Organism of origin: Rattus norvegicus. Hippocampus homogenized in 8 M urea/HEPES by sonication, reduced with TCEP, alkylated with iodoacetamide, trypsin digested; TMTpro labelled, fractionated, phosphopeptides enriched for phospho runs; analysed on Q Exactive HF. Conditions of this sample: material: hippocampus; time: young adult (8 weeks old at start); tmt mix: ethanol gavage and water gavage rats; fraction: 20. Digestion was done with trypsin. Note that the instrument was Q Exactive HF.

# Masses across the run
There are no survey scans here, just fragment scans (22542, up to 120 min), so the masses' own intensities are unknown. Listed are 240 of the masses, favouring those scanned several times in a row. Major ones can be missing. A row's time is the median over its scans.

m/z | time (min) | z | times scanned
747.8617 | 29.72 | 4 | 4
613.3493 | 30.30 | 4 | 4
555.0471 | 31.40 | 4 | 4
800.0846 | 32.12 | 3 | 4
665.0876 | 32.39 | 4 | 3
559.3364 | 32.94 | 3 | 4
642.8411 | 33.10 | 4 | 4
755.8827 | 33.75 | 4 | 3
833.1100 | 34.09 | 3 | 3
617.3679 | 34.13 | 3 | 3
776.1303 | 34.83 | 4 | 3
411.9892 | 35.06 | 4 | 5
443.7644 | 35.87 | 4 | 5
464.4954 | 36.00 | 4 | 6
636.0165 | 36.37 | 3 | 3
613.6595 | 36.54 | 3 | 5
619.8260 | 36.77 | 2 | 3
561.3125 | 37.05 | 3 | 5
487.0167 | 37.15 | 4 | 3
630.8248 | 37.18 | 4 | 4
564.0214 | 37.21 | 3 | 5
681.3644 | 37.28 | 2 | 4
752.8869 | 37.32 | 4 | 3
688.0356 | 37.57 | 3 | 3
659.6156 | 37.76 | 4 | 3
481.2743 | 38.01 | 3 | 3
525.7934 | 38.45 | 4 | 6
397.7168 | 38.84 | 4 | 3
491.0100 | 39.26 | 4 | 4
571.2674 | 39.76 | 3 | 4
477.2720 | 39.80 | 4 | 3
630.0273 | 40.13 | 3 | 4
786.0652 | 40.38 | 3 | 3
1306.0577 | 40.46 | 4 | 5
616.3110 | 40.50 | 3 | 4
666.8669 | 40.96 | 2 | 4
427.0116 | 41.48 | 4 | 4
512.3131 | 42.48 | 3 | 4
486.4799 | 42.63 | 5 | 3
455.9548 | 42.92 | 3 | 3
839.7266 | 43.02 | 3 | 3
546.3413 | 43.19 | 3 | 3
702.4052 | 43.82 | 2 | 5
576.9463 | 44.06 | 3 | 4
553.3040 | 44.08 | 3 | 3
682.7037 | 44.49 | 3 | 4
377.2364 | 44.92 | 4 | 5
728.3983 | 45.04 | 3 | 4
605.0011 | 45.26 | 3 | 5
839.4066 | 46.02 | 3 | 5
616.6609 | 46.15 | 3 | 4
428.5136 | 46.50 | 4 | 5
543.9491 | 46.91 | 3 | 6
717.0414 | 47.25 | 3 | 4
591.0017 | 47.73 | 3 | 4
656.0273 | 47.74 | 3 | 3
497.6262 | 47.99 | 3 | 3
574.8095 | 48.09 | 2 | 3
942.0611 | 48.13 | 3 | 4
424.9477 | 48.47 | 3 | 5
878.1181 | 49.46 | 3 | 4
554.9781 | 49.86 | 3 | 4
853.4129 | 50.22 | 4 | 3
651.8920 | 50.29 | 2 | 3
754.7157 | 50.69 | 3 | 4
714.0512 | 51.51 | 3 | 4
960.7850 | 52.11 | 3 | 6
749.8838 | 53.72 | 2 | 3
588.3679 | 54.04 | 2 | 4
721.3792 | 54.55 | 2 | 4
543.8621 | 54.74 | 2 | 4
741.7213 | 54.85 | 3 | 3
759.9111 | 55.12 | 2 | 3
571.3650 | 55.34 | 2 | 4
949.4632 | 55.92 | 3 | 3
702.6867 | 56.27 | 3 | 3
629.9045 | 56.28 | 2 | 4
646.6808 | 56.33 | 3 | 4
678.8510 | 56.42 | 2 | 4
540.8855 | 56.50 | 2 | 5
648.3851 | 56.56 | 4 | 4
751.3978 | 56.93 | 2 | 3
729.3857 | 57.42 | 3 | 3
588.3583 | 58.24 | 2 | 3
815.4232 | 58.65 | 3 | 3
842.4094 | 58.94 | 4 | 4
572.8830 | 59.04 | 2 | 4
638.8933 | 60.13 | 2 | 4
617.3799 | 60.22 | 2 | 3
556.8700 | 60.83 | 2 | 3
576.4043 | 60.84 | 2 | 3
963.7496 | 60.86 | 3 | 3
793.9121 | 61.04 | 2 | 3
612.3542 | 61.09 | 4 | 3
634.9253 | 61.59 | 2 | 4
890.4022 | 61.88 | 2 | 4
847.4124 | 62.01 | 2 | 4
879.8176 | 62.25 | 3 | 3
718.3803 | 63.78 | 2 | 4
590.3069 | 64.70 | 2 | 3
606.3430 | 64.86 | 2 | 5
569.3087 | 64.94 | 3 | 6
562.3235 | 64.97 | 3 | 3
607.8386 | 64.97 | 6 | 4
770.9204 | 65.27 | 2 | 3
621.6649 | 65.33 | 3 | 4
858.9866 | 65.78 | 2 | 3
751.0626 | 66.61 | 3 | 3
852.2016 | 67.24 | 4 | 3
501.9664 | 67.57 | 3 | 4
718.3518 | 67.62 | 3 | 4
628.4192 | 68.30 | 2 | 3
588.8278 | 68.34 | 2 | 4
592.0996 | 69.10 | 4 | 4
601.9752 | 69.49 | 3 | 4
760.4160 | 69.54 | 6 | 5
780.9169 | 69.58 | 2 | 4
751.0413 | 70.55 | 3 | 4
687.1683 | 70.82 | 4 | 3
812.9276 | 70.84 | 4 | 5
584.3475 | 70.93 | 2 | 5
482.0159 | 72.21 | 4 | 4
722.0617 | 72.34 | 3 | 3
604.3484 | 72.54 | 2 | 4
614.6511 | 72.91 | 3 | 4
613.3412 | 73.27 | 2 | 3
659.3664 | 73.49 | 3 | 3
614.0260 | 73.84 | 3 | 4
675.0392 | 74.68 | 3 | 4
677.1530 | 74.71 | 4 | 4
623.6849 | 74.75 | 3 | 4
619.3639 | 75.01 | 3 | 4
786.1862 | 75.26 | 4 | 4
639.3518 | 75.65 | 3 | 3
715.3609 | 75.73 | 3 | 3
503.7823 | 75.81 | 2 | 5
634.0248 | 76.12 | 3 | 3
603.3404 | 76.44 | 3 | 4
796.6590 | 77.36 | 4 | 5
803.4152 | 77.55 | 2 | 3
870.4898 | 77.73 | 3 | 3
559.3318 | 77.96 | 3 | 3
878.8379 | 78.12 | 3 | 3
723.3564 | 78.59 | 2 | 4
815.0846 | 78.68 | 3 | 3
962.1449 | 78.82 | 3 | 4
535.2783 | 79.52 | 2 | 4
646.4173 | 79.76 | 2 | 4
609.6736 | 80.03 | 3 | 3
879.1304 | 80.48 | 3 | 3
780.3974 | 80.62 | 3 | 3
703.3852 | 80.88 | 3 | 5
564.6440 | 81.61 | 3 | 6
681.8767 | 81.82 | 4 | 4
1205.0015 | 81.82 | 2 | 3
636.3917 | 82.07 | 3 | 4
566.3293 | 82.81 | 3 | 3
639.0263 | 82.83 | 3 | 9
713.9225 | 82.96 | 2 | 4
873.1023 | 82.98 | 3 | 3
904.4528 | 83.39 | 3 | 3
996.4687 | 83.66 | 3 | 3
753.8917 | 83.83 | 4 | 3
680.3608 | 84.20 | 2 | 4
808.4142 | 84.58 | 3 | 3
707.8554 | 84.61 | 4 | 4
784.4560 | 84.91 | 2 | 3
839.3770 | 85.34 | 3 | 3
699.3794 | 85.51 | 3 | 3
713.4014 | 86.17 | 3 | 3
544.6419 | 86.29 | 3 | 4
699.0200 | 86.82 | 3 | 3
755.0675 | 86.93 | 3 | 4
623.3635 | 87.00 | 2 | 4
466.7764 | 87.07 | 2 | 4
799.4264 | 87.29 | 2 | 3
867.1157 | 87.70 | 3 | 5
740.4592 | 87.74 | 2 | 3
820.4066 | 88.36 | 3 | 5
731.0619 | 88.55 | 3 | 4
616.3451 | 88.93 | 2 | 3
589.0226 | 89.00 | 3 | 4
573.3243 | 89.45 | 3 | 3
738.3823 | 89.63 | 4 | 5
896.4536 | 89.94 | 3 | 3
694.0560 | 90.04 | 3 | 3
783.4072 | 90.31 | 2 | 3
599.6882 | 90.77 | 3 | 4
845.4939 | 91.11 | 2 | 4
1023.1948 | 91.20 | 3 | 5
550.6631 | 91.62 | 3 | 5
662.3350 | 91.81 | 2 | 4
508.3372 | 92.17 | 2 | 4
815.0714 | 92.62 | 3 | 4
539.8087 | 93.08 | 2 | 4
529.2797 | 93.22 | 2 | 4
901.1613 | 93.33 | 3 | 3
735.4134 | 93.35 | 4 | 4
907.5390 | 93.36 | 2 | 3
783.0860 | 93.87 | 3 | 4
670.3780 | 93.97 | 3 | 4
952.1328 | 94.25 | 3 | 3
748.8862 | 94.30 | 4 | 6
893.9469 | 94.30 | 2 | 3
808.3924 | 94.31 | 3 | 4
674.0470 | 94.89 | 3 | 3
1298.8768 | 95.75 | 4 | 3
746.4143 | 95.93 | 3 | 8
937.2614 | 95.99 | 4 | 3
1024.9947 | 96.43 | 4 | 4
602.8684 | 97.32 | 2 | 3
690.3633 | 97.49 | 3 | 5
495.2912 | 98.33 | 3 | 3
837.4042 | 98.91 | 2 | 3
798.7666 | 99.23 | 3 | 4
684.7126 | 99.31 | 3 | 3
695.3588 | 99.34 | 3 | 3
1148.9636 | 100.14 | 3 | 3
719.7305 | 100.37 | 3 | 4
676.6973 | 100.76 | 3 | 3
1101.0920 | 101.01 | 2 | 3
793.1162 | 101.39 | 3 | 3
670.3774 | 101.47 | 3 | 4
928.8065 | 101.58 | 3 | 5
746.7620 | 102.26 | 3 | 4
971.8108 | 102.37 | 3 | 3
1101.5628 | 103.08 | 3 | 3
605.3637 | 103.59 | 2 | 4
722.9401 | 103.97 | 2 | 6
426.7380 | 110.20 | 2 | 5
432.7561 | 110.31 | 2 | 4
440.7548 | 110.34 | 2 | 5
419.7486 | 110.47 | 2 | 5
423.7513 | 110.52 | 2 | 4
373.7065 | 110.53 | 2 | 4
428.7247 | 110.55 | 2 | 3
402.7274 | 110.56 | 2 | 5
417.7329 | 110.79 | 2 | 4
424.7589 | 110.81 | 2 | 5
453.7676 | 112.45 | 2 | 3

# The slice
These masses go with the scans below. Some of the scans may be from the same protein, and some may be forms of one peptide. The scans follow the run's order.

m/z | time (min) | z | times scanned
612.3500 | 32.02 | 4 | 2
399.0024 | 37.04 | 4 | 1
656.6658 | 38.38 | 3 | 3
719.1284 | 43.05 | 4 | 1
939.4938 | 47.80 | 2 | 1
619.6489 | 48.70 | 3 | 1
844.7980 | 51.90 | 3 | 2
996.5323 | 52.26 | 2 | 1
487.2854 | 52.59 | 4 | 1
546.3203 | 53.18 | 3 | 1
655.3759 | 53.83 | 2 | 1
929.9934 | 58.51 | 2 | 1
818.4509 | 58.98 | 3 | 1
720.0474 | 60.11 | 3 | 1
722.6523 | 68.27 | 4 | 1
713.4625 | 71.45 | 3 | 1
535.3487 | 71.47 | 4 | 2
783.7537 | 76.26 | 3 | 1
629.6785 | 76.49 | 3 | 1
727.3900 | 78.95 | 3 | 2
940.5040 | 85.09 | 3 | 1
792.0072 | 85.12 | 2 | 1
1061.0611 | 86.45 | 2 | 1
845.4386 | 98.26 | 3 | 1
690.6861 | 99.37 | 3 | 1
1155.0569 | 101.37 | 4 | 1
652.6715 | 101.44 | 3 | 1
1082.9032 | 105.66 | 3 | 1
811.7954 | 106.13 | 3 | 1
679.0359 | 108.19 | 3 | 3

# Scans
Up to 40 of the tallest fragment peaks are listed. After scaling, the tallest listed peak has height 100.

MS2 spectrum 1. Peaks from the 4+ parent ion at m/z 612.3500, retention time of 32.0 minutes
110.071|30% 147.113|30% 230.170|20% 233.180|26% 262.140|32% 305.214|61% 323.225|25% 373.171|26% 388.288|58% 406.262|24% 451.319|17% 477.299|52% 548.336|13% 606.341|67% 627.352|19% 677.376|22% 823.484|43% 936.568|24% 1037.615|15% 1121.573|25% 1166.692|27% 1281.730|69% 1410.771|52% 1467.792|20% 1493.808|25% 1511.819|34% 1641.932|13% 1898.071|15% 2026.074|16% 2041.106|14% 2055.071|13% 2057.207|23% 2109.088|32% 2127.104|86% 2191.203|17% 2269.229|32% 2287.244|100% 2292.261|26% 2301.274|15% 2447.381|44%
Peak assignments: no assignments
Peptide matches: none found

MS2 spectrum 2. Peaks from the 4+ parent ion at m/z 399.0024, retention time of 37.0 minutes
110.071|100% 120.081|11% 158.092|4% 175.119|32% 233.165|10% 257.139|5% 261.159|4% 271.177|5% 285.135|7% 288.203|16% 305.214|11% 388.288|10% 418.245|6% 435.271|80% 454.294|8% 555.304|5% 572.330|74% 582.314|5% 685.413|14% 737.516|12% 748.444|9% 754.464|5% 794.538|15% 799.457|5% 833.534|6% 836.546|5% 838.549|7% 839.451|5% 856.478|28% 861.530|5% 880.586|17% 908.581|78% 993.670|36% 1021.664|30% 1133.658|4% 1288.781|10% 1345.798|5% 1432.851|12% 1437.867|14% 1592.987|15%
Peak assignments: 110.071 -> imm. H; 435.271 -> y3; 908.581 -> b3; 572.330 -> y4; 993.670 -> a4; 175.119 -> y1; 1021.664 -> b4; 856.478 -> y7; 880.586 -> a3; 288.203 -> y2; 794.538 -> b2; 1592.987 -> parent; 685.413 -> y5; 737.516 -> b1; 305.214 -> cleaved tag; 120.081 -> imm. F; 233.165 -> FI-28 internal; 285.135 -> HF internal; 418.245 -> y3-17; 555.304 -> y4-17; 271.177 -> y2-17; 839.451 -> y7-17; 799.457 -> y6; 257.139 -> HF-28 internal; 158.092 -> y1-17; 261.159 -> FI internal
Peptide matches:
1. (tmtpro)-K(tmtpro)GNLHFIR	0.99

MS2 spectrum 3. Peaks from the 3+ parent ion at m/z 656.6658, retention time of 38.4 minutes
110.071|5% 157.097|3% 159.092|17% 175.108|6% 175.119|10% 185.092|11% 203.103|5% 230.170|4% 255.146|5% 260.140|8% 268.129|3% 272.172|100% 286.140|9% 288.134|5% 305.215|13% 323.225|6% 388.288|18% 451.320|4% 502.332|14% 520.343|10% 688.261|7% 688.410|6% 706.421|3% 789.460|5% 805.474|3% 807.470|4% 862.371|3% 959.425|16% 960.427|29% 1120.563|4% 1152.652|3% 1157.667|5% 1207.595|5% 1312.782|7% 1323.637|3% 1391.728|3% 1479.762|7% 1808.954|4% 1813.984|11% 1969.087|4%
Peak assignments: 272.172 -> y2; 159.092 -> imm. W; 959.425 -> y8; 502.332 -> SK(tmtpro)-18 internal; 305.215 -> cleaved tag; 185.092 -> b2-18; 520.343 -> SK(tmtpro) internal; 175.119 -> y1; 286.140 -> b3-18; 260.140 -> TW-28 internal; 688.261 -> PTMQDD internal; 175.108 -> a2; 688.410 -> WSK(tmtpro)-18 internal; 255.146 -> y2-17; 288.134 -> TW internal; 203.103 -> b2; 807.470 -> TWSK(tmtpro) internal; 862.371 -> y7; 1391.728 -> y9; 706.421 -> WSK(tmtpro) internal
Peptide matches:
1. TTTWSK(tmtpro)PTMQDDPR	0.90

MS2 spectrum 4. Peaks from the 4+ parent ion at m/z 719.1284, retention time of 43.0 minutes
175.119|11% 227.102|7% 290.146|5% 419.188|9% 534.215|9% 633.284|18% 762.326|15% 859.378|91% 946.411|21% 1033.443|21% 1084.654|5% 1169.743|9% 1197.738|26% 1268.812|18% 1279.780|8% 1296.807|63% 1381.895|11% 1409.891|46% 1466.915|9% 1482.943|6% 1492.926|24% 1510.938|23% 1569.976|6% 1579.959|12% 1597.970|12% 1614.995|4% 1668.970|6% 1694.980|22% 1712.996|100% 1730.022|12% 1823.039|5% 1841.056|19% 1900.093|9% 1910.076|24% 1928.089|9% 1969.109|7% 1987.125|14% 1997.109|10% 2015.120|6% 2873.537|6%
Peak assignments: 1712.996 -> b13; 859.378 -> y7; 1296.807 -> b9; 1409.891 -> b10; 1197.738 -> b8; 1492.926 -> b11-18; 1910.076 -> b15-18; 1510.938 -> b11; 1694.980 -> b13-18; 1033.443 -> y9; 946.411 -> y8; 1841.056 -> b14; 1268.812 -> a9; 633.284 -> y5; 762.326 -> y6; 1987.125 -> a16; 1597.970 -> b12; 1579.959 -> b12-18; 175.119 -> y1; 1381.895 -> a10; 1997.109 -> b16-18; 1928.089 -> b15; 419.188 -> y3; 1169.743 -> a8; 534.215 -> y4; 1900.093 -> a15; 1279.780 -> b9-17; 227.102 -> PE internal; 1482.943 -> a11; 2015.120 -> b16; 1569.976 -> a12; 290.146 -> y2; 1823.039 -> b14-18; 1084.654 -> b7
Peptide matches:
1. (tmtpro)-RRPTPATLVLTSDQSSPEVDEDR	0.99

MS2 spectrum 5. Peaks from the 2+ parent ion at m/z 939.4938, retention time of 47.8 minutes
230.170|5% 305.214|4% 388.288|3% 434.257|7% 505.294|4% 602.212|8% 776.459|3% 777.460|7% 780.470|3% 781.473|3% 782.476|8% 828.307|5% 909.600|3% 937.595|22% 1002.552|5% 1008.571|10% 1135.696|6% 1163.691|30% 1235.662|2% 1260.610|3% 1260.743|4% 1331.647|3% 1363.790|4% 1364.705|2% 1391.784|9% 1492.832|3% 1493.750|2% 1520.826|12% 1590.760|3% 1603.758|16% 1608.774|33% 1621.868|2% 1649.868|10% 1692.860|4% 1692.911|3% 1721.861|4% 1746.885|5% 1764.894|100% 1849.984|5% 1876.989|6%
Peak assignments: no assignments
Peptide matches: none found

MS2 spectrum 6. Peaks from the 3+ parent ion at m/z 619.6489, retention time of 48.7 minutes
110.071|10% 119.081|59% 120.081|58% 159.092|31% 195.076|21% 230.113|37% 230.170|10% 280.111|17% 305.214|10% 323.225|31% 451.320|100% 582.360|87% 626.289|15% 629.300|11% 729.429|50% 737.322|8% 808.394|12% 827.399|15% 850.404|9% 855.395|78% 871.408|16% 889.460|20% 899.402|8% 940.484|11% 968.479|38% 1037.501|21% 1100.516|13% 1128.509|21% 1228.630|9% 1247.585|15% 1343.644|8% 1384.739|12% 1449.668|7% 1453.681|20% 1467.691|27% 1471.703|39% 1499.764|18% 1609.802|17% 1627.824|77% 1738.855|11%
Peak assignments: 451.320 -> y1; 582.360 -> y2; 855.395 -> b7; 1627.824 -> y10; 120.081 -> imm. F; 729.429 -> y3; 968.479 -> b8; 230.113 -> b2; 1128.509 -> b9; 889.460 -> y4; 1499.764 -> y9; 1609.802 -> y10-18; 827.399 -> a7; 1100.516 -> a9; 1384.739 -> y8; 1738.855 -> y11-17; 940.484 -> a8; 629.300 -> b5; 305.214 -> cleaved tag; 1228.630 -> y7
Peptide matches:
1. TQQDRPEIC(cam)FMK(tmtpro)	0.99

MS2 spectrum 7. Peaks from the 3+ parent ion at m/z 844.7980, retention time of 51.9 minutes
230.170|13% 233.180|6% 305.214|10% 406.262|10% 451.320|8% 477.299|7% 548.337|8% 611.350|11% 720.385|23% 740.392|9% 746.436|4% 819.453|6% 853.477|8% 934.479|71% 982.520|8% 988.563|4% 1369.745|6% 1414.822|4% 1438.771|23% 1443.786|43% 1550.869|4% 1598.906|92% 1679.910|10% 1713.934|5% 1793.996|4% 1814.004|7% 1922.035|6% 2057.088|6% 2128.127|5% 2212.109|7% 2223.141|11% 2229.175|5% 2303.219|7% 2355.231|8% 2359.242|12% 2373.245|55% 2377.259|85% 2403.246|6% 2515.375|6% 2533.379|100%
Peak assignments: 1598.906 -> y8; 934.479 -> b7; 720.385 -> b5; 611.350 -> y2; 406.262 -> b1; 1679.910 -> b11; 305.214 -> cleaved tag; 740.392 -> y3; 853.477 -> y4; 982.520 -> y5; 451.320 -> y1; 548.337 -> b3; 477.299 -> b2; 819.453 -> b6; 1922.035 -> b13; 1713.934 -> y9; 988.563 -> PSK(tmtpro)ELE internal; 746.436 -> PSK(tmtpro)E internal; 1550.869 -> b10; 1414.822 -> y6
Peptide matches:
1. (tmtpro)-TAAGDVDPSK(tmtpro)ELEC(cam)K(tmtpro)	0.99

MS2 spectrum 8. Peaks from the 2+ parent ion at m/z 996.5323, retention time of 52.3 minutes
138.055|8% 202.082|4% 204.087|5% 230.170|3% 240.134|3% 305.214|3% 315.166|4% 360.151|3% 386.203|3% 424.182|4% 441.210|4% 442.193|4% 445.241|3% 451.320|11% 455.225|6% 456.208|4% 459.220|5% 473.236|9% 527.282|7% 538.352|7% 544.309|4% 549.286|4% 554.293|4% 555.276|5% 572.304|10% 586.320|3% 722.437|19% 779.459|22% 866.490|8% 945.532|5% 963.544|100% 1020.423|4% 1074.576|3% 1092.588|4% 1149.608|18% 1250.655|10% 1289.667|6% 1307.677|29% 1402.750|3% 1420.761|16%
Peak assignments: 963.544 -> y7; 1307.677 -> y11; 779.459 -> y5; 722.437 -> y4; 1149.608 -> y9; 1420.761 -> y12; 451.320 -> y1; 572.304 -> b6; 1250.655 -> y10; 866.490 -> y6; 538.352 -> y2; 1289.667 -> y11-18; 945.532 -> y7-18; 555.276 -> b6-17; 459.220 -> b5; 315.166 -> SNI internal; 554.293 -> b6-18; 544.309 -> a6; 442.193 -> b5-17; 1092.588 -> y8; 441.210 -> b5-18; 202.082 -> SN internal; 240.134 -> b3-18; 1402.750 -> y12-18; 1074.576 -> y8-18; 360.151 -> SASN internal; 386.203 -> ASNI internal; 305.214 -> cleaved tag
Peptide matches:
1. VSASNILGTGEPSGPSSK(tmtpro)	0.99

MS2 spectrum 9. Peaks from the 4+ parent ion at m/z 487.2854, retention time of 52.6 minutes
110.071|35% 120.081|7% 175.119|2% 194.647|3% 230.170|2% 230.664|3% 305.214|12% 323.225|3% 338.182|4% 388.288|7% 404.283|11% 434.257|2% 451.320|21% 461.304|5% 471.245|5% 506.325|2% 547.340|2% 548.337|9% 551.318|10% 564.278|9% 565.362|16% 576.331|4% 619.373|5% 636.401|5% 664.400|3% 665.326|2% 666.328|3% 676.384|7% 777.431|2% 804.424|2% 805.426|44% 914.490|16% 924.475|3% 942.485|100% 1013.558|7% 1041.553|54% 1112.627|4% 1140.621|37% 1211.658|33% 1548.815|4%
Peak assignments: 942.485 -> b5; 1041.553 -> b6; 805.426 -> b4; 1140.621 -> b7; 110.071 -> imm. H; 1211.658 -> b8; 451.320 -> y1; 565.362 -> y2; 914.490 -> a5; 305.214 -> cleaved tag; 548.337 -> y2-17; 676.384 -> b3; 1013.558 -> a6; 619.373 -> y3-17; 636.401 -> y3; 1112.627 -> a7; 924.475 -> b5-18; 434.257 -> b1; 547.340 -> b2; 777.431 -> a4
Peptide matches:
1. (tmtpro)-ELEEHVVAVANK(tmtpro)	0.99

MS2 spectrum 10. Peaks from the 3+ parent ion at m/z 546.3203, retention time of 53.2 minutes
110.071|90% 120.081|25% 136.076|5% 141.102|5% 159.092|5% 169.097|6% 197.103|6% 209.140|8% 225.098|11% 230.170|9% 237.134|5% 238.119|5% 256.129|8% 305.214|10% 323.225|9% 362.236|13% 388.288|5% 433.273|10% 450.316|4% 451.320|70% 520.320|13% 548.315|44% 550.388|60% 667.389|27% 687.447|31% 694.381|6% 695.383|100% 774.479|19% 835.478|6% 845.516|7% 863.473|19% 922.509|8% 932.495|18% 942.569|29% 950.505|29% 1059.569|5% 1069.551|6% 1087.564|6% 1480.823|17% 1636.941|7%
Peak assignments: 695.383 -> b3; 110.071 -> imm. H; 451.320 -> y1; 550.388 -> y2; 548.315 -> b2; 687.447 -> y3; 950.505 -> b6; 942.569 -> y6; 667.389 -> a3; 120.081 -> imm. F; 863.473 -> b5; 774.479 -> y4; 932.495 -> b6-18; 520.320 -> a2; 362.236 -> b1; 225.098 -> SH internal; 305.214 -> cleaved tag; 209.140 -> HV-28 internal; 922.509 -> a6; 256.129 -> PAS internal; 845.516 -> y5; 1636.941 -> parent; 197.103 -> SH-28 internal; 1069.551 -> b7-18; 835.478 -> a5; 1087.564 -> b7; 169.097 -> PA internal; 237.134 -> HV internal; 1059.569 -> a7; 159.092 -> imm. W; 238.119 -> PAS-18 internal; 141.102 -> PA-28 internal
Peptide matches:
1. (tmtpro)-GWFPASHVK(tmtpro)	0.99

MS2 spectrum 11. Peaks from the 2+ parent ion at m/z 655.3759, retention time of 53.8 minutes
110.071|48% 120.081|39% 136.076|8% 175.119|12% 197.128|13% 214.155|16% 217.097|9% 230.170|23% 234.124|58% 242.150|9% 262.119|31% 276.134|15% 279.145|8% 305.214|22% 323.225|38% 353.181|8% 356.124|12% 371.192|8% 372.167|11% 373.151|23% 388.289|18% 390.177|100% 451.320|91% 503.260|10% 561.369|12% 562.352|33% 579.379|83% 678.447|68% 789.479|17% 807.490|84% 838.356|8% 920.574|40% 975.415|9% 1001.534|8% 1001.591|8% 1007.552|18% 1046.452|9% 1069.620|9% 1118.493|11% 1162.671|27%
Peak assignments: 390.177 -> b3; 451.320 -> y1; 807.490 -> y4; 579.379 -> y2; 678.447 -> y3; 234.124 -> a2; 920.574 -> y5; 120.081 -> imm. F; 562.352 -> y2-17; 262.119 -> b2; 373.151 -> b3-17; 305.214 -> cleaved tag; 789.479 -> y4-18; 214.155 -> QI-28 internal; 276.134 -> FQ internal; 561.369 -> y2-18; 372.167 -> b3-18; 503.260 -> b4; 242.150 -> QI internal; 371.192 -> QIE internal; 353.181 -> QIE-18 internal
Peptide matches:
1. NFQIEVQK(tmtpro)	0.99

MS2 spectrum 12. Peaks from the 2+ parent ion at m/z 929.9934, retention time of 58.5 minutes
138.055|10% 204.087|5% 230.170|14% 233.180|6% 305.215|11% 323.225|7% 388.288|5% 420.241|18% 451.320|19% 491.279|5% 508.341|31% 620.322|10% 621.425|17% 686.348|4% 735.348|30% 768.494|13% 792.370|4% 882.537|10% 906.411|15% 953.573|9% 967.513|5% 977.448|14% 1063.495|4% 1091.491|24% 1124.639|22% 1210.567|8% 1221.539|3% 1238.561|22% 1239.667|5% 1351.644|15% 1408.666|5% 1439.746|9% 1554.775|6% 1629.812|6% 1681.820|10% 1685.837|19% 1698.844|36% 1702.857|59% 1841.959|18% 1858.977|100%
Peak assignments: 1858.977 -> parent; 508.341 -> y2; 735.348 -> b4; 1091.491 -> b8; 1238.561 -> b9; 1124.639 -> y8; 451.320 -> y1; 420.241 -> b1; 621.425 -> y3; 906.411 -> b6; 1351.644 -> b10; 977.448 -> b7; 768.494 -> y4; 305.215 -> cleaved tag; 620.322 -> b3; 882.537 -> y5; 953.573 -> y6; 1439.746 -> y11; 1210.567 -> a9; 491.279 -> b2; 1239.667 -> y9; 1408.666 -> b11; 792.370 -> b5; 1063.495 -> a8; 1221.539 -> b9-17
Peptide matches:
1. (tmtpro)-DAEDGNANFLGK(tmtpro)	0.99

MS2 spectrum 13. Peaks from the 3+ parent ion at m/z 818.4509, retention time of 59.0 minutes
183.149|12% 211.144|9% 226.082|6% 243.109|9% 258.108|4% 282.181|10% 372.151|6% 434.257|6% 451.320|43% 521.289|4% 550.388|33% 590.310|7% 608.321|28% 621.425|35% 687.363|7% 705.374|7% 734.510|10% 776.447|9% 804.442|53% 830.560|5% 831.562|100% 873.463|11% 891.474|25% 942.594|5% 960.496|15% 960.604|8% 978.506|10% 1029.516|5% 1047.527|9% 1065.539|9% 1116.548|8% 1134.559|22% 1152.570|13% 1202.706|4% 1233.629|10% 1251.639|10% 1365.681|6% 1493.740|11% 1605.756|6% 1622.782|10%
Peak assignments: 831.562 -> y5; 804.442 -> b5; 451.320 -> y1; 621.425 -> y3; 550.388 -> y2; 608.321 -> b3; 891.474 -> b6; 1134.559 -> b9-18; 960.496 -> b7-18; 1152.570 -> b9; 183.149 -> PL-28 internal; 1493.740 -> b12; 873.463 -> b6-18; 734.510 -> y4; 1622.782 -> b13; 978.506 -> b7; 1233.629 -> b10-18; 282.181 -> PLA internal; 1251.639 -> b10; 243.109 -> NQ internal; 1065.539 -> b8; 776.447 -> a5; 211.144 -> PL internal; 1047.527 -> b8-18; 960.604 -> y6; 590.310 -> b3-18; 705.374 -> b4; 687.363 -> b4-18; 372.151 -> NQE internal; 1365.681 -> b11; 434.257 -> b1; 1605.756 -> b13-17; 942.594 -> y6-18; 521.289 -> b2; 1202.706 -> y8; 258.108 -> QE internal
Peptide matches:
1. (tmtpro)-ESSPVSSSSVNQEPLAVK(tmtpro)	0.99

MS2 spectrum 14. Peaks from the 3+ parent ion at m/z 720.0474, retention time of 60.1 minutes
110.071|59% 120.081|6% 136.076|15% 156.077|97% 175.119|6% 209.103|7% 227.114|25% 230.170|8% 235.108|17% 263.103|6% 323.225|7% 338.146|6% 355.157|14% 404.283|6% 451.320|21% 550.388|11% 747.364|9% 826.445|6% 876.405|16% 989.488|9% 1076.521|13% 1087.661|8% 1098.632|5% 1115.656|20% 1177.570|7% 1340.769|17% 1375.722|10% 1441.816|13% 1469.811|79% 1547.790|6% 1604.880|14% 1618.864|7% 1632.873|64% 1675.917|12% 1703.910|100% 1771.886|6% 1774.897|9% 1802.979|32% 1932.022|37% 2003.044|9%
Peak assignments: 1703.910 -> b12; 156.077 -> y1; 1469.811 -> b10; 1632.873 -> b11; 110.071 -> imm. H; 1932.022 -> b14; 1802.979 -> b13; 227.114 -> y2; 1115.656 -> b7; 1340.769 -> b9; 235.108 -> YA internal; 136.076 -> imm. Y; 1604.880 -> a11; 1441.816 -> a10; 1675.917 -> a12; 2003.044 -> b15; 1087.661 -> a7; 209.103 -> y2-18; 404.283 -> b1; 338.146 -> y3-18; 1098.632 -> b7-17
Peptide matches:
1. (tmtpro)-VVDRPMLPQEYAVEAH	0.99

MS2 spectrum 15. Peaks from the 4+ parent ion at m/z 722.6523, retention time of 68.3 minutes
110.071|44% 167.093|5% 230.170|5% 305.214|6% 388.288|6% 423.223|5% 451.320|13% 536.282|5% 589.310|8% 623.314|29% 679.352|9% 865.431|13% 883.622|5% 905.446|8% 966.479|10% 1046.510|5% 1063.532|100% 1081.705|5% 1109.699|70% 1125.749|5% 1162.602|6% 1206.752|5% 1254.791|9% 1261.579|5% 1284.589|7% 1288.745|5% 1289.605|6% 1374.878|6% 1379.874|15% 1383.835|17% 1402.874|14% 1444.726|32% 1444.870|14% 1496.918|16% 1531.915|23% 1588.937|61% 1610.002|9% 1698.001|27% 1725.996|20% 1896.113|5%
Peak assignments: 1063.532 -> y9; 1109.699 -> b5; 1588.937 -> b10; 110.071 -> imm. H; 1698.001 -> a11; 1531.915 -> b9; 1725.996 -> b11; 1402.874 -> b8; 865.431 -> y7; 966.479 -> y8; 679.352 -> y6; 1374.878 -> a8; 1162.602 -> y10; 305.214 -> cleaved tag; 1206.752 -> b6; 1081.705 -> a5; 423.223 -> PPVE internal; 1046.510 -> y9-17
Peptide matches:
1. (tmtpro)-MLAGK(tmtpro)PPVEGHVPTWGFNSVR	0.99

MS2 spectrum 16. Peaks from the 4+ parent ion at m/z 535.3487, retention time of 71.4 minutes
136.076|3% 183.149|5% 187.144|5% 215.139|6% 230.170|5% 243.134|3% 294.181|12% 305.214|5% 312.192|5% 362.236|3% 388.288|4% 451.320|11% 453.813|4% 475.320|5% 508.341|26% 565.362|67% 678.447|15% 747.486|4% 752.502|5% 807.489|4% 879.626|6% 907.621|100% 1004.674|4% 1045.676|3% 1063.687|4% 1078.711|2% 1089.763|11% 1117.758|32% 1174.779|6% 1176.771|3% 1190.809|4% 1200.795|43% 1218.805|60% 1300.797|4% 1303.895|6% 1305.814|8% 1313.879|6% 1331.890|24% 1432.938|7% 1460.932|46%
Peak assignments: 907.621 -> b3; 565.362 -> y3; 1218.805 -> b6; 1460.932 -> b8; 1200.795 -> b6-18; 1117.758 -> b5; 508.341 -> y2; 1331.890 -> b7; 678.447 -> y4; 294.181 -> PIT-18 internal; 1089.763 -> a5; 451.320 -> y1; 1432.938 -> a8; 215.139 -> IT internal; 1303.895 -> a7; 879.626 -> a3; 1313.879 -> b7-18; 305.214 -> cleaved tag; 312.192 -> PIT internal; 475.320 -> b2; 187.144 -> IT-28 internal; 807.489 -> y5; 1190.809 -> a6; 1004.674 -> b4; 362.236 -> b1; 243.134 -> LE internal
Peptide matches:
1. (tmtpro)-GIK(tmtpro)PITLELGGK(tmtpro)	0.99

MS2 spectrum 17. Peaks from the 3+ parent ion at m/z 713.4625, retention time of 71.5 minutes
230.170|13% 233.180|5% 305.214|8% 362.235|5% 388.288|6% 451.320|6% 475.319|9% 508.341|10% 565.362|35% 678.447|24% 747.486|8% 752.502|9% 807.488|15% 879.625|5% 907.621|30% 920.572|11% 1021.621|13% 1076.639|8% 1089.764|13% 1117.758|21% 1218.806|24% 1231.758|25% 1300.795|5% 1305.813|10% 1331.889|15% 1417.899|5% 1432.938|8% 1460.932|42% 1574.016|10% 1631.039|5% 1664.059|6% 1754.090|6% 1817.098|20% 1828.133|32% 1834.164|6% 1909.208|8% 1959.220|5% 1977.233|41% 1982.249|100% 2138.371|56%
Same neutral mass as scan 16, at another charge and at about the same time. Shared peaks include that scan's b6, b7, b8, y1, y2, y3, y4 and y5.
Peak assignments: 2138.371 -> parent; 1460.932 -> b8; 565.362 -> y3; 907.621 -> b3; 1231.758 -> y9; 1218.806 -> b6; 678.447 -> y4; 1117.758 -> b5; 807.488 -> y5; 1331.889 -> b7; 1021.621 -> y7; 1089.764 -> a5; 920.572 -> y6; 508.341 -> y2; 1574.016 -> b9; 475.319 -> b2; 305.214 -> cleaved tag; 1432.938 -> a8; 1664.059 -> y10; 451.320 -> y1; 362.235 -> b1; 1631.039 -> b10; 879.625 -> a3
Peptide matches:
1. (tmtpro)-GIK(tmtpro)PITLELGGK(tmtpro)	0.99

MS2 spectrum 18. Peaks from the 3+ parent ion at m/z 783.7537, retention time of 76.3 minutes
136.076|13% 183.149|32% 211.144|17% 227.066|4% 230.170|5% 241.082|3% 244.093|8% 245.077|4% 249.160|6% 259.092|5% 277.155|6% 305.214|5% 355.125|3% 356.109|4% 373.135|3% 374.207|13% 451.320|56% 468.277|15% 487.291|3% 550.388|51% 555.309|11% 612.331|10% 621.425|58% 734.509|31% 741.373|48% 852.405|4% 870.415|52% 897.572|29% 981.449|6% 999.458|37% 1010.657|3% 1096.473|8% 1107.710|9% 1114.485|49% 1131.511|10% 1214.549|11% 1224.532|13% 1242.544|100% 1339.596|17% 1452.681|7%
Peak assignments: 1242.544 -> b8; 621.425 -> y3; 451.320 -> y1; 870.415 -> b5; 550.388 -> y2; 1114.485 -> b7; 741.373 -> b4; 999.458 -> b6; 183.149 -> PI-28 internal; 734.509 -> y4; 897.572 -> y5; 1339.596 -> b9; 211.144 -> PI internal; 468.277 -> b1; 374.207 -> PIY internal; 1224.532 -> b8-18; 136.076 -> imm. Y; 1214.549 -> a8; 555.309 -> b2; 612.331 -> b3; 1107.710 -> y7; 244.093 -> DQ internal; 1096.473 -> b7-18; 1452.681 -> b10; 981.449 -> b6-18; 249.160 -> IY-28 internal; 277.155 -> IY internal; 259.092 -> EE internal; 305.214 -> cleaved tag; 227.066 -> ED-18 internal; 852.405 -> b5-18; 245.077 -> ED internal; 373.135 -> EDQ internal; 1010.657 -> y6; 241.082 -> EE-18 internal; 487.291 -> PIYL internal; 355.125 -> EDQ-18 internal
Peptide matches:
1. (tmtpro)-YSGEEEDQPIYLAVK(tmtpro)	0.99

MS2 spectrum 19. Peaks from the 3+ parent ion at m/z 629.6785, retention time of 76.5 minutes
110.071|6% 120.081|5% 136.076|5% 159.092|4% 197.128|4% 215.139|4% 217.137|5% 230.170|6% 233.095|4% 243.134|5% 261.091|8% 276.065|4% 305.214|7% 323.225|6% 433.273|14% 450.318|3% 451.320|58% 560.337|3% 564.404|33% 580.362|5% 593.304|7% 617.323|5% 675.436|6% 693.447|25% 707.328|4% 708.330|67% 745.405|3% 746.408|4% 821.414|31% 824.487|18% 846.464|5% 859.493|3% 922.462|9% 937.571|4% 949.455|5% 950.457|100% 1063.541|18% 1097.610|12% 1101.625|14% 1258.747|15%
Peak assignments: 950.457 -> b5; 708.330 -> b3; 451.320 -> y1; 564.404 -> y2; 821.414 -> b4; 693.447 -> y3; 824.487 -> y4; 1063.541 -> b6; 433.273 -> b1; 922.462 -> a5; 261.091 -> ME internal; 305.214 -> cleaved tag; 593.304 -> b2; 675.436 -> y3-18; 243.134 -> LE internal; 233.095 -> ME-28 internal; 215.139 -> LE-28 internal; 937.571 -> y5; 276.065 -> C(cam)D internal
Peptide matches:
1. (tmtpro)-QC(cam)DLEIMEIK(tmtpro)	0.99

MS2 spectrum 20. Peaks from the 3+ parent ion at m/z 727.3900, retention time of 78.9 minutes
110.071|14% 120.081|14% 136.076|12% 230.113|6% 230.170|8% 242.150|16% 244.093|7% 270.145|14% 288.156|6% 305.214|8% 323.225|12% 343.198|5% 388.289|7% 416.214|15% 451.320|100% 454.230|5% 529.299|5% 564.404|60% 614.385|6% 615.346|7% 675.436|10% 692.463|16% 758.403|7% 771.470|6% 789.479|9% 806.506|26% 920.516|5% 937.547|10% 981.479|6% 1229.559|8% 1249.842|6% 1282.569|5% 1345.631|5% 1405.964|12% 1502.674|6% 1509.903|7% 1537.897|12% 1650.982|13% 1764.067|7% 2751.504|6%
Peak assignments: 451.320 -> y1; 564.404 -> y2; 806.506 -> y4; 242.150 -> IQ internal; 692.463 -> y3; 416.214 -> b4; 270.145 -> b3-18; 675.436 -> y3-17; 937.547 -> y5; 789.479 -> y4-17; 305.214 -> cleaved tag; 758.403 -> b8; 244.093 -> DQ internal; 230.113 -> TGA internal; 288.156 -> b3; 920.516 -> y5-17; 343.198 -> QIT internal; 529.299 -> b5
Peptide matches:
1. SSIQITGALEDQMNQLK(tmtpro)	0.99

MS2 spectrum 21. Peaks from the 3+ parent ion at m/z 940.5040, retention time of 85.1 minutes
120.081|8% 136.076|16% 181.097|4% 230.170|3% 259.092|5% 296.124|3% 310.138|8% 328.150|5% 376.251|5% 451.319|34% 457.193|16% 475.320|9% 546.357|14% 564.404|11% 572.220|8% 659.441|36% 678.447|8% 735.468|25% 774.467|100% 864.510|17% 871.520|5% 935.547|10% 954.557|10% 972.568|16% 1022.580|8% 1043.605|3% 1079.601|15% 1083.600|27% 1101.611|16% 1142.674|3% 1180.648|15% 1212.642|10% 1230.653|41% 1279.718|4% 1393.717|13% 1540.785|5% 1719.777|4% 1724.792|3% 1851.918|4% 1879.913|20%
Peak assignments: 774.467 -> b5; 1230.653 -> b9; 659.441 -> b4; 451.319 -> y1; 1083.600 -> b8-18; 735.468 -> y4; 864.510 -> y5; 457.193 -> PTEE internal; 972.568 -> b7; 1101.611 -> b8; 136.076 -> imm. Y; 1079.601 -> y8; 1180.648 -> y9; 546.357 -> b3; 1393.717 -> b10; 564.404 -> y2; 954.557 -> b7-18; 1212.642 -> b9-18; 935.547 -> y6; 475.320 -> b2; 310.138 -> PTE-18 internal; 120.081 -> imm. F; 1022.580 -> y7; 678.447 -> y3; 259.092 -> EE internal; 1540.785 -> b11; 871.520 -> b6; 376.251 -> b1; 328.150 -> PTE internal; 1279.718 -> y10
Peptide matches:
1. (tmtpro)-AVAIDPTEEYFVTGSAEGNIK(tmtpro)	0.99

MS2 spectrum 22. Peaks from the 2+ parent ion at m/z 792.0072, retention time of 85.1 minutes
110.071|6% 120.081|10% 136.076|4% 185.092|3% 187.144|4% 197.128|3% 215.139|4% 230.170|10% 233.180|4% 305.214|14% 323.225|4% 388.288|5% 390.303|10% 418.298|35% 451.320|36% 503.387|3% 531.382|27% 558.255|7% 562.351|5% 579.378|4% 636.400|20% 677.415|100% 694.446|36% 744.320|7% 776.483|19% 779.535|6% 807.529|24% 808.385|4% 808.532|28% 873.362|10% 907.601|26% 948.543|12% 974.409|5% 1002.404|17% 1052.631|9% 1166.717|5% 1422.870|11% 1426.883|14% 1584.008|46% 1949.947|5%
Peak assignments: 677.415 -> y3; 451.320 -> y1; 694.446 -> b3; 418.298 -> b1; 531.382 -> b2; 807.529 -> b4; 776.483 -> y4; 305.214 -> cleaved tag; 390.303 -> a1; 1052.631 -> y6; 779.535 -> a4; 562.351 -> y2-18; 136.076 -> imm. Y; 197.128 -> VP internal; 503.387 -> a2
Peptide matches:
1. (tmtpro)-LIYLVPEK(tmtpro)	0.99

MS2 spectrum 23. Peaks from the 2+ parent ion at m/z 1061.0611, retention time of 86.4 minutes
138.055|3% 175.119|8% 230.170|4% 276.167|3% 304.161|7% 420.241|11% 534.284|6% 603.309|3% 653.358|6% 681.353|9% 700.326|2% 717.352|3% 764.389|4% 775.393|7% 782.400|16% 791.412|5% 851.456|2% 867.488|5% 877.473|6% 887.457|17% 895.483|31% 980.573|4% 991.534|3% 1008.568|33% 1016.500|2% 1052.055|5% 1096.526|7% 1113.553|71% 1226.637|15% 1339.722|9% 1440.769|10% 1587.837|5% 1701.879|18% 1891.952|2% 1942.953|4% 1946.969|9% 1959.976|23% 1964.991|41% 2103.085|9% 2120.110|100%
Peak assignments: 1113.553 -> y10; 1008.568 -> b6; 895.483 -> b5; 1701.879 -> y15; 887.457 -> y8; 782.400 -> b4; 1226.637 -> y11; 420.241 -> b1; 1440.769 -> y13; 1339.722 -> y12; 681.353 -> b3; 175.119 -> y1; 304.161 -> y2; 1096.526 -> y10-17; 653.358 -> a3; 877.473 -> b5-18; 534.284 -> b2; 867.488 -> a5; 1587.837 -> y14; 1052.055 -> parent-18^2; 980.573 -> a6; 764.389 -> b4-18; 717.352 -> y6; 603.309 -> y5; 991.534 -> b6-17; 1016.500 -> y9; 700.326 -> y6-17
Peptide matches:
1. (tmtpro)-DNFTLIPEGINGIEER	0.99

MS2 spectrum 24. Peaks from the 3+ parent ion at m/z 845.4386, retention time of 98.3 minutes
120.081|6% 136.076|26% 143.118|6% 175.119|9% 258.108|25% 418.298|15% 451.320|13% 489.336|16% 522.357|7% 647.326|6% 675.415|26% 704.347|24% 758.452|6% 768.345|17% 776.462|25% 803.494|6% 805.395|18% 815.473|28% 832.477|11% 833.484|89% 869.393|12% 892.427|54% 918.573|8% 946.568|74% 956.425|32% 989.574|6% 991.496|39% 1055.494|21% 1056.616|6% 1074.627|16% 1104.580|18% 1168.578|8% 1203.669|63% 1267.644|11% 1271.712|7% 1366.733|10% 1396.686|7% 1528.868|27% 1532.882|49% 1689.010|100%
Peak assignments: 833.484 -> b5; 946.568 -> b6; 1203.669 -> b8; 892.427 -> y8-64; 991.496 -> y9-64; 956.425 -> y8; 815.473 -> b5-18; 136.076 -> imm. Y; 675.415 -> b3; 258.108 -> QE internal; 776.462 -> b4; 704.347 -> y6-64; 1055.494 -> y9; 805.395 -> y7-64; 1104.580 -> y10-64; 768.345 -> y6; 1074.627 -> b7; 489.336 -> b2; 418.298 -> b1; 869.393 -> y7; 1267.644 -> y11-64; 1366.733 -> b9; 175.119 -> y1; 918.573 -> a6; 1168.578 -> y10; 1396.686 -> y12-64; 120.081 -> imm. F; 647.326 -> y5-64; 758.452 -> b4-18; 1056.616 -> b7-18
Peptide matches:
1. (tmtpro)-LAWTGIQEYLVSTGFNQM(ox)R	0.99

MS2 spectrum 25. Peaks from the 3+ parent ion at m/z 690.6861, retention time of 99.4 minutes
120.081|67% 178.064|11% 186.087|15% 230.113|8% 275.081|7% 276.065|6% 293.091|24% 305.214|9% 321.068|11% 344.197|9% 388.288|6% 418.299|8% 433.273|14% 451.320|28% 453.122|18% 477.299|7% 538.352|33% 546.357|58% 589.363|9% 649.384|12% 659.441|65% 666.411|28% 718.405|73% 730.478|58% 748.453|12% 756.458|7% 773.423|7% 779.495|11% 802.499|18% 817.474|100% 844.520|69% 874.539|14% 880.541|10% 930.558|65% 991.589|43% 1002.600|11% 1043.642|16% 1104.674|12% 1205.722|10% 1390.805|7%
Peak assignments: 844.520 -> b6; 120.081 -> imm. F; 659.441 -> b4; 546.357 -> b3; 730.478 -> b5; 991.589 -> b7; 293.091 -> y2; 453.122 -> y3; 186.087 -> AN internal; 433.273 -> b2; 1104.674 -> b8; 321.068 -> C(cam)C(cam) internal; 1205.722 -> b9; 305.214 -> cleaved tag; 230.113 -> TQ internal; 1390.805 -> b11; 275.081 -> y2-18; 276.065 -> y2-17
Peptide matches:
1. (tmtpro)-GALLANFLTQGQVC(cam)C(cam)N	0.99

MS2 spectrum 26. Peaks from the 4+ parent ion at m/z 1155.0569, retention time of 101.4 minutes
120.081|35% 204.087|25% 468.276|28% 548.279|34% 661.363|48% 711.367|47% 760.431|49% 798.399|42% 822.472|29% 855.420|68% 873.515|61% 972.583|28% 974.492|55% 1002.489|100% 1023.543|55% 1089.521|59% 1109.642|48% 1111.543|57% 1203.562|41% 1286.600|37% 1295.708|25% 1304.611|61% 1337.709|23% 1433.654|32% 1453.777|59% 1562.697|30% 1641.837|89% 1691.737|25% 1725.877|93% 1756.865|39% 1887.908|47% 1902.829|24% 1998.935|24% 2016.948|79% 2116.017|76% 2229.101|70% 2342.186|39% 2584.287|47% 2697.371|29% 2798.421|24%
Peak assignments: 1002.489 -> b7; 1641.837 -> y16; 2016.948 -> y19; 2116.017 -> y20; 2229.101 -> y21; 855.420 -> b6; 873.515 -> y8; 1304.611 -> b10; 1089.521 -> b8; 1453.777 -> y14; 974.492 -> a7; 760.431 -> y7; 661.363 -> y6; 1109.642 -> y10; 2584.287 -> y24; 1887.908 -> y18; 711.367 -> b4; 798.399 -> b5; 1203.562 -> b9; 2342.186 -> y22; 1756.865 -> y17; 1286.600 -> b10-18; 120.081 -> imm. F; 548.279 -> y5; 1433.654 -> b11; 1562.697 -> b12; 2697.371 -> y25; 972.583 -> y9; 1691.737 -> b13; 1295.708 -> y12; 1998.935 -> y19-18; 1902.829 -> b15-18; 2798.421 -> y26
Peptide matches:
1. (tmtpro)-STSMSGFSNTEEEQTLNQLLVEMDGMGTADHVIVLASTNR	0.99

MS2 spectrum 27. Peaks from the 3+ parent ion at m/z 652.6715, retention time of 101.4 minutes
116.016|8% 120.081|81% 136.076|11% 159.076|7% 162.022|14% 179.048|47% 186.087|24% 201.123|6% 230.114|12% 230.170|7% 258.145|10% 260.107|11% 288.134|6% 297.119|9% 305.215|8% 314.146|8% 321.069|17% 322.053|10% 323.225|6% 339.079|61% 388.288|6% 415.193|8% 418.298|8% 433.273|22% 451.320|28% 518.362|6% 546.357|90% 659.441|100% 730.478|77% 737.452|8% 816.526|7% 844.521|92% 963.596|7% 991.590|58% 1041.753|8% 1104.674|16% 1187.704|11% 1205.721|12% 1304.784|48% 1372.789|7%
Compared with scan 25, this peptide measures about 114.04 Da lighter. The peaks in common include scan 25's b2, b3, b4, b5, b6, b7, b8 and b9. Shifted by that mass: that scan's y2 to 179.048 (y1 here), y3 to 339.079 (y2 here).
Peak assignments: 659.441 -> b4; 844.521 -> b6; 546.357 -> b3; 120.081 -> imm. F; 730.478 -> b5; 339.079 -> y2; 991.590 -> b7; 179.048 -> y1; 186.087 -> AN internal; 433.273 -> b2; 321.069 -> y2-18; 1104.674 -> b8; 230.114 -> TQ internal; 1205.721 -> b9; 1187.704 -> b9-18; 260.107 -> VC(cam) internal; 314.146 -> QGQ internal; 305.215 -> cleaved tag; 415.193 -> TQGQ internal; 1372.789 -> b11-18; 816.526 -> a6; 963.596 -> a7; 518.362 -> a3
Peptide matches:
1. (tmtpro)-GALLANFLTQGQVC(cam)C(cam)	0.99

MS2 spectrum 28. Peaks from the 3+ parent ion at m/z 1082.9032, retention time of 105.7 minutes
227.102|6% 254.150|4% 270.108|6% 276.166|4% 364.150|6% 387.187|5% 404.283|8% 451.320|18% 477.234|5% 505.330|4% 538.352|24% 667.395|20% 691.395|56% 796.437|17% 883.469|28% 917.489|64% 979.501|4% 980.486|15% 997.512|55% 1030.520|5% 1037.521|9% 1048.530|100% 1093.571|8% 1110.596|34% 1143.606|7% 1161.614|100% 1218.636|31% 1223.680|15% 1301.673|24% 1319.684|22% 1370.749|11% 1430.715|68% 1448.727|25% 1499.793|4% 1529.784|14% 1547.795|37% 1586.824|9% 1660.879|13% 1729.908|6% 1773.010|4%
Peak assignments: 1161.614 -> b8; 1048.530 -> b7; 1430.715 -> b11-18; 917.489 -> b6; 691.395 -> b4; 997.512 -> y6; 1547.795 -> b12; 1110.596 -> y7; 1218.636 -> b9; 883.469 -> y5; 1448.727 -> b11; 1301.673 -> b10-18; 538.352 -> y2; 1319.684 -> b10; 667.395 -> y3; 451.320 -> y1; 796.437 -> y4; 980.486 -> y6-17; 1223.680 -> y8; 1529.784 -> b12-18; 1660.879 -> b13; 1370.749 -> y9; 1586.824 -> y11; 404.283 -> b1; 1093.571 -> y7-17; 1143.606 -> b8-18; 227.102 -> EP internal; 1729.908 -> b14-18; 364.150 -> SEF internal; 387.187 -> GTEV internal; 477.234 -> ISEF internal; 1030.520 -> b7-18; 979.501 -> y6-18; 505.330 -> b2; 1499.793 -> y10
Peptide matches:
1. (tmtpro)-VTGEPEMIGTEVISEFLINSEESK(tmtpro)	0.99

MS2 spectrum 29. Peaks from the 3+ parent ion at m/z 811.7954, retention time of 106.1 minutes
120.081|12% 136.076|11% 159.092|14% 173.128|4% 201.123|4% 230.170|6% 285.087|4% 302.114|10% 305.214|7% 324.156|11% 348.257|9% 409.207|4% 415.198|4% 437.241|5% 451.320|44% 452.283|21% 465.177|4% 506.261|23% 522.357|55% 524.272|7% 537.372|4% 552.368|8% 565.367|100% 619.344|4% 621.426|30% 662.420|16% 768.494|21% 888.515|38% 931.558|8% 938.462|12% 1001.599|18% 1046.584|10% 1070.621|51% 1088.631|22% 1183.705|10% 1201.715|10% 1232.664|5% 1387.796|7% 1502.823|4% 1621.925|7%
Peak assignments: 565.367 -> b2; 522.357 -> y2; 1070.621 -> b7-18; 451.320 -> y1; 888.515 -> b5; 621.426 -> y3; 1088.631 -> b7; 768.494 -> y4; 452.283 -> b1; 1001.599 -> b6; 662.420 -> b3; 159.092 -> imm. W; 120.081 -> imm. F; 324.156 -> PPE internal; 136.076 -> imm. Y; 1201.715 -> b8; 1183.705 -> b8-18; 302.114 -> WD internal; 1046.584 -> y6; 931.558 -> y5; 1387.796 -> b9; 524.272 -> PPELS internal; 305.214 -> cleaved tag; 1232.664 -> y7; 437.241 -> IPPE internal; 415.198 -> IWD internal; 1502.823 -> b10; 173.128 -> LS-28 internal; 465.177 -> WDY internal; 201.123 -> LS internal; 537.372 -> a2
Peptide matches:
1. (tmtpro)-FIPPELSIWDYFVAK(tmtpro)	0.99

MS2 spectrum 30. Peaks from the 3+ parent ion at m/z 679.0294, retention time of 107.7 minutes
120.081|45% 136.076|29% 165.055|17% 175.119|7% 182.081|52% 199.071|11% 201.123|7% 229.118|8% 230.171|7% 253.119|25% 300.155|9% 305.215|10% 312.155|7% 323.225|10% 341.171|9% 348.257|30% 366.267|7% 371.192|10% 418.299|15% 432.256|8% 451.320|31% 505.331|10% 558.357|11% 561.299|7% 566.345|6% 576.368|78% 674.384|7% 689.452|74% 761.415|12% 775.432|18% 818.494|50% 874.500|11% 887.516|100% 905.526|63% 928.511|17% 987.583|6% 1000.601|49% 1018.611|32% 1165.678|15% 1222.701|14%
Peak assignments: 887.516 -> b6-18; 576.368 -> b3; 689.452 -> b4; 905.526 -> b6; 182.081 -> y1; 818.494 -> b5; 1000.601 -> b7-18; 120.081 -> imm. F; 1018.611 -> b7; 136.076 -> imm. Y; 253.119 -> y2; 1165.678 -> b8; 418.299 -> b1; 1222.701 -> b9; 558.357 -> b3-18; 505.331 -> b2; 305.215 -> cleaved tag; 201.123 -> SL internal
Peptide matches:
1. (tmtpro)-ISAIESLFGASMTGIAY	0.99

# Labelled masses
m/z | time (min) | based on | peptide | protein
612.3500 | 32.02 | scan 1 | not assigned | -
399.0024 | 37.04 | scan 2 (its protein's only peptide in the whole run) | (tmtpro)-K(tmtpro)GNLHFIR | Pank1 (rests on one peptide)
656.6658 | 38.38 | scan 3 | TTTWSK(tmtpro)PTMQDDPR | Nedd4
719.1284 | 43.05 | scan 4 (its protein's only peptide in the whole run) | (tmtpro)-RRPTPATLVLTSDQSSPEVDEDR | Ppp1r1a (rests on one peptide)
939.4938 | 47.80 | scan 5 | not assigned | -
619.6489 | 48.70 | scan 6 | TQQDRPEIC(cam)FMK(tmtpro) | Atp2c1
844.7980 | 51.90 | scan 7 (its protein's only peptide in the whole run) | (tmtpro)-TAAGDVDPSK(tmtpro)ELEC(cam)K(tmtpro) | Astn1 (rests on one peptide)
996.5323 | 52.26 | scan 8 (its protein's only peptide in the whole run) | VSASNILGTGEPSGPSSK(tmtpro) | Cntn2 (rests on one peptide)
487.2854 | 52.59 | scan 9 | (tmtpro)-ELEEHVVAVANK(tmtpro) | Trappc8
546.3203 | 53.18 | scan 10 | (tmtpro)-GWFPASHVK(tmtpro) | Itsn2
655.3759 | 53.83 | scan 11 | NFQIEVQK(tmtpro) | Jak1
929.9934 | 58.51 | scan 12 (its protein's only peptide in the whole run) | (tmtpro)-DAEDGNANFLGK(tmtpro) | Gucy1a1 (rests on one peptide)
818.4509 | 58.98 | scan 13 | (tmtpro)-ESSPVSSSSVNQEPLAVK(tmtpro) | Dmxl1
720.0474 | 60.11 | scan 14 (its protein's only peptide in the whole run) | (tmtpro)-VVDRPMLPQEYAVEAH | Adap1 (rests on one peptide)
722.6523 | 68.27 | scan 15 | (tmtpro)-MLAGK(tmtpro)PPVEGHVPTWGFNSVR | Arl10
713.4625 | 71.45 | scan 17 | (tmtpro)-GIK(tmtpro)PITLELGGK(tmtpro) | Aldh9a1
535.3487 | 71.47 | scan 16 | (tmtpro)-GIK(tmtpro)PITLELGGK(tmtpro) | Aldh9a1
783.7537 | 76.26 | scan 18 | (tmtpro)-YSGEEEDQPIYLAVK(tmtpro) | Nenf
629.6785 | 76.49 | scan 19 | (tmtpro)-QC(cam)DLEIMEIK(tmtpro) | Itsn2
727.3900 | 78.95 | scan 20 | SSIQITGALEDQMNQLK(tmtpro) | Actn2
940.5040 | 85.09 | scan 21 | (tmtpro)-AVAIDPTEEYFVTGSAEGNIK(tmtpro) | Dmxl1
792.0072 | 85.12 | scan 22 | (tmtpro)-LIYLVPEK(tmtpro) | Itsn2
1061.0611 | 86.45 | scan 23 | (tmtpro)-DNFTLIPEGINGIEER | Dpysl4
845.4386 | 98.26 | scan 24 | (tmtpro)-LAWTGIQEYLVSTGFNQM(ox)R | Coro7
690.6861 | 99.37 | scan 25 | (tmtpro)-GALLANFLTQGQVC(cam)C(cam)N | Aldh9a1
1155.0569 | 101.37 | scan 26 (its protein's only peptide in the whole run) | (tmtpro)-STSMSGFSNTEEEQTLNQLLVEMDGMGTADHVIVLASTNR | Spg7 (rests on one peptide)
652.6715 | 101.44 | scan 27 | (tmtpro)-GALLANFLTQGQVC(cam)C(cam) | Aldh9a1
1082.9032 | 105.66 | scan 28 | (tmtpro)-VTGEPEMIGTEVISEFLINSEESK(tmtpro) | Trappc8
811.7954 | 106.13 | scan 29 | (tmtpro)-FIPPELSIWDYFVAK(tmtpro) | Dmxl1
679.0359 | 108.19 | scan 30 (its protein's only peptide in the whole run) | (tmtpro)-ISAIESLFGASMTGIAY | Slc4a10 (or a close relative) (rests on one peptide)

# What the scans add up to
- Scans 9 and 28: 2 peptides of Trafficking protein particle complex subunit 8 (Trappc8, F1M9W9). These scans cover residues 719-730 and 802-825 of its 1440 residues.
- Scans 10, 19 and 22: 3 peptides of Intersectin 2 (Itsn2, A0A8I6A8K6). These scans cover residues 563-572, 585-592 and 1124-1132 of its 1716 residues.
- Scans 13, 21 and 29: 3 peptides of DmX-like protein 1 (Dmxl1, A0A8I5ZU67). These scans cover residues 2432-2449, 2452-2466 and 2970-2990 of its 3064 residues.
- Scans 16, 17, 25 and 27: 3 peptides of 4-trimethylaminobutyraldehyde dehydrogenase (Aldh9a1, Q9JLJ3). These scans cover residues 247-258 and 275-290 of its 494 residues.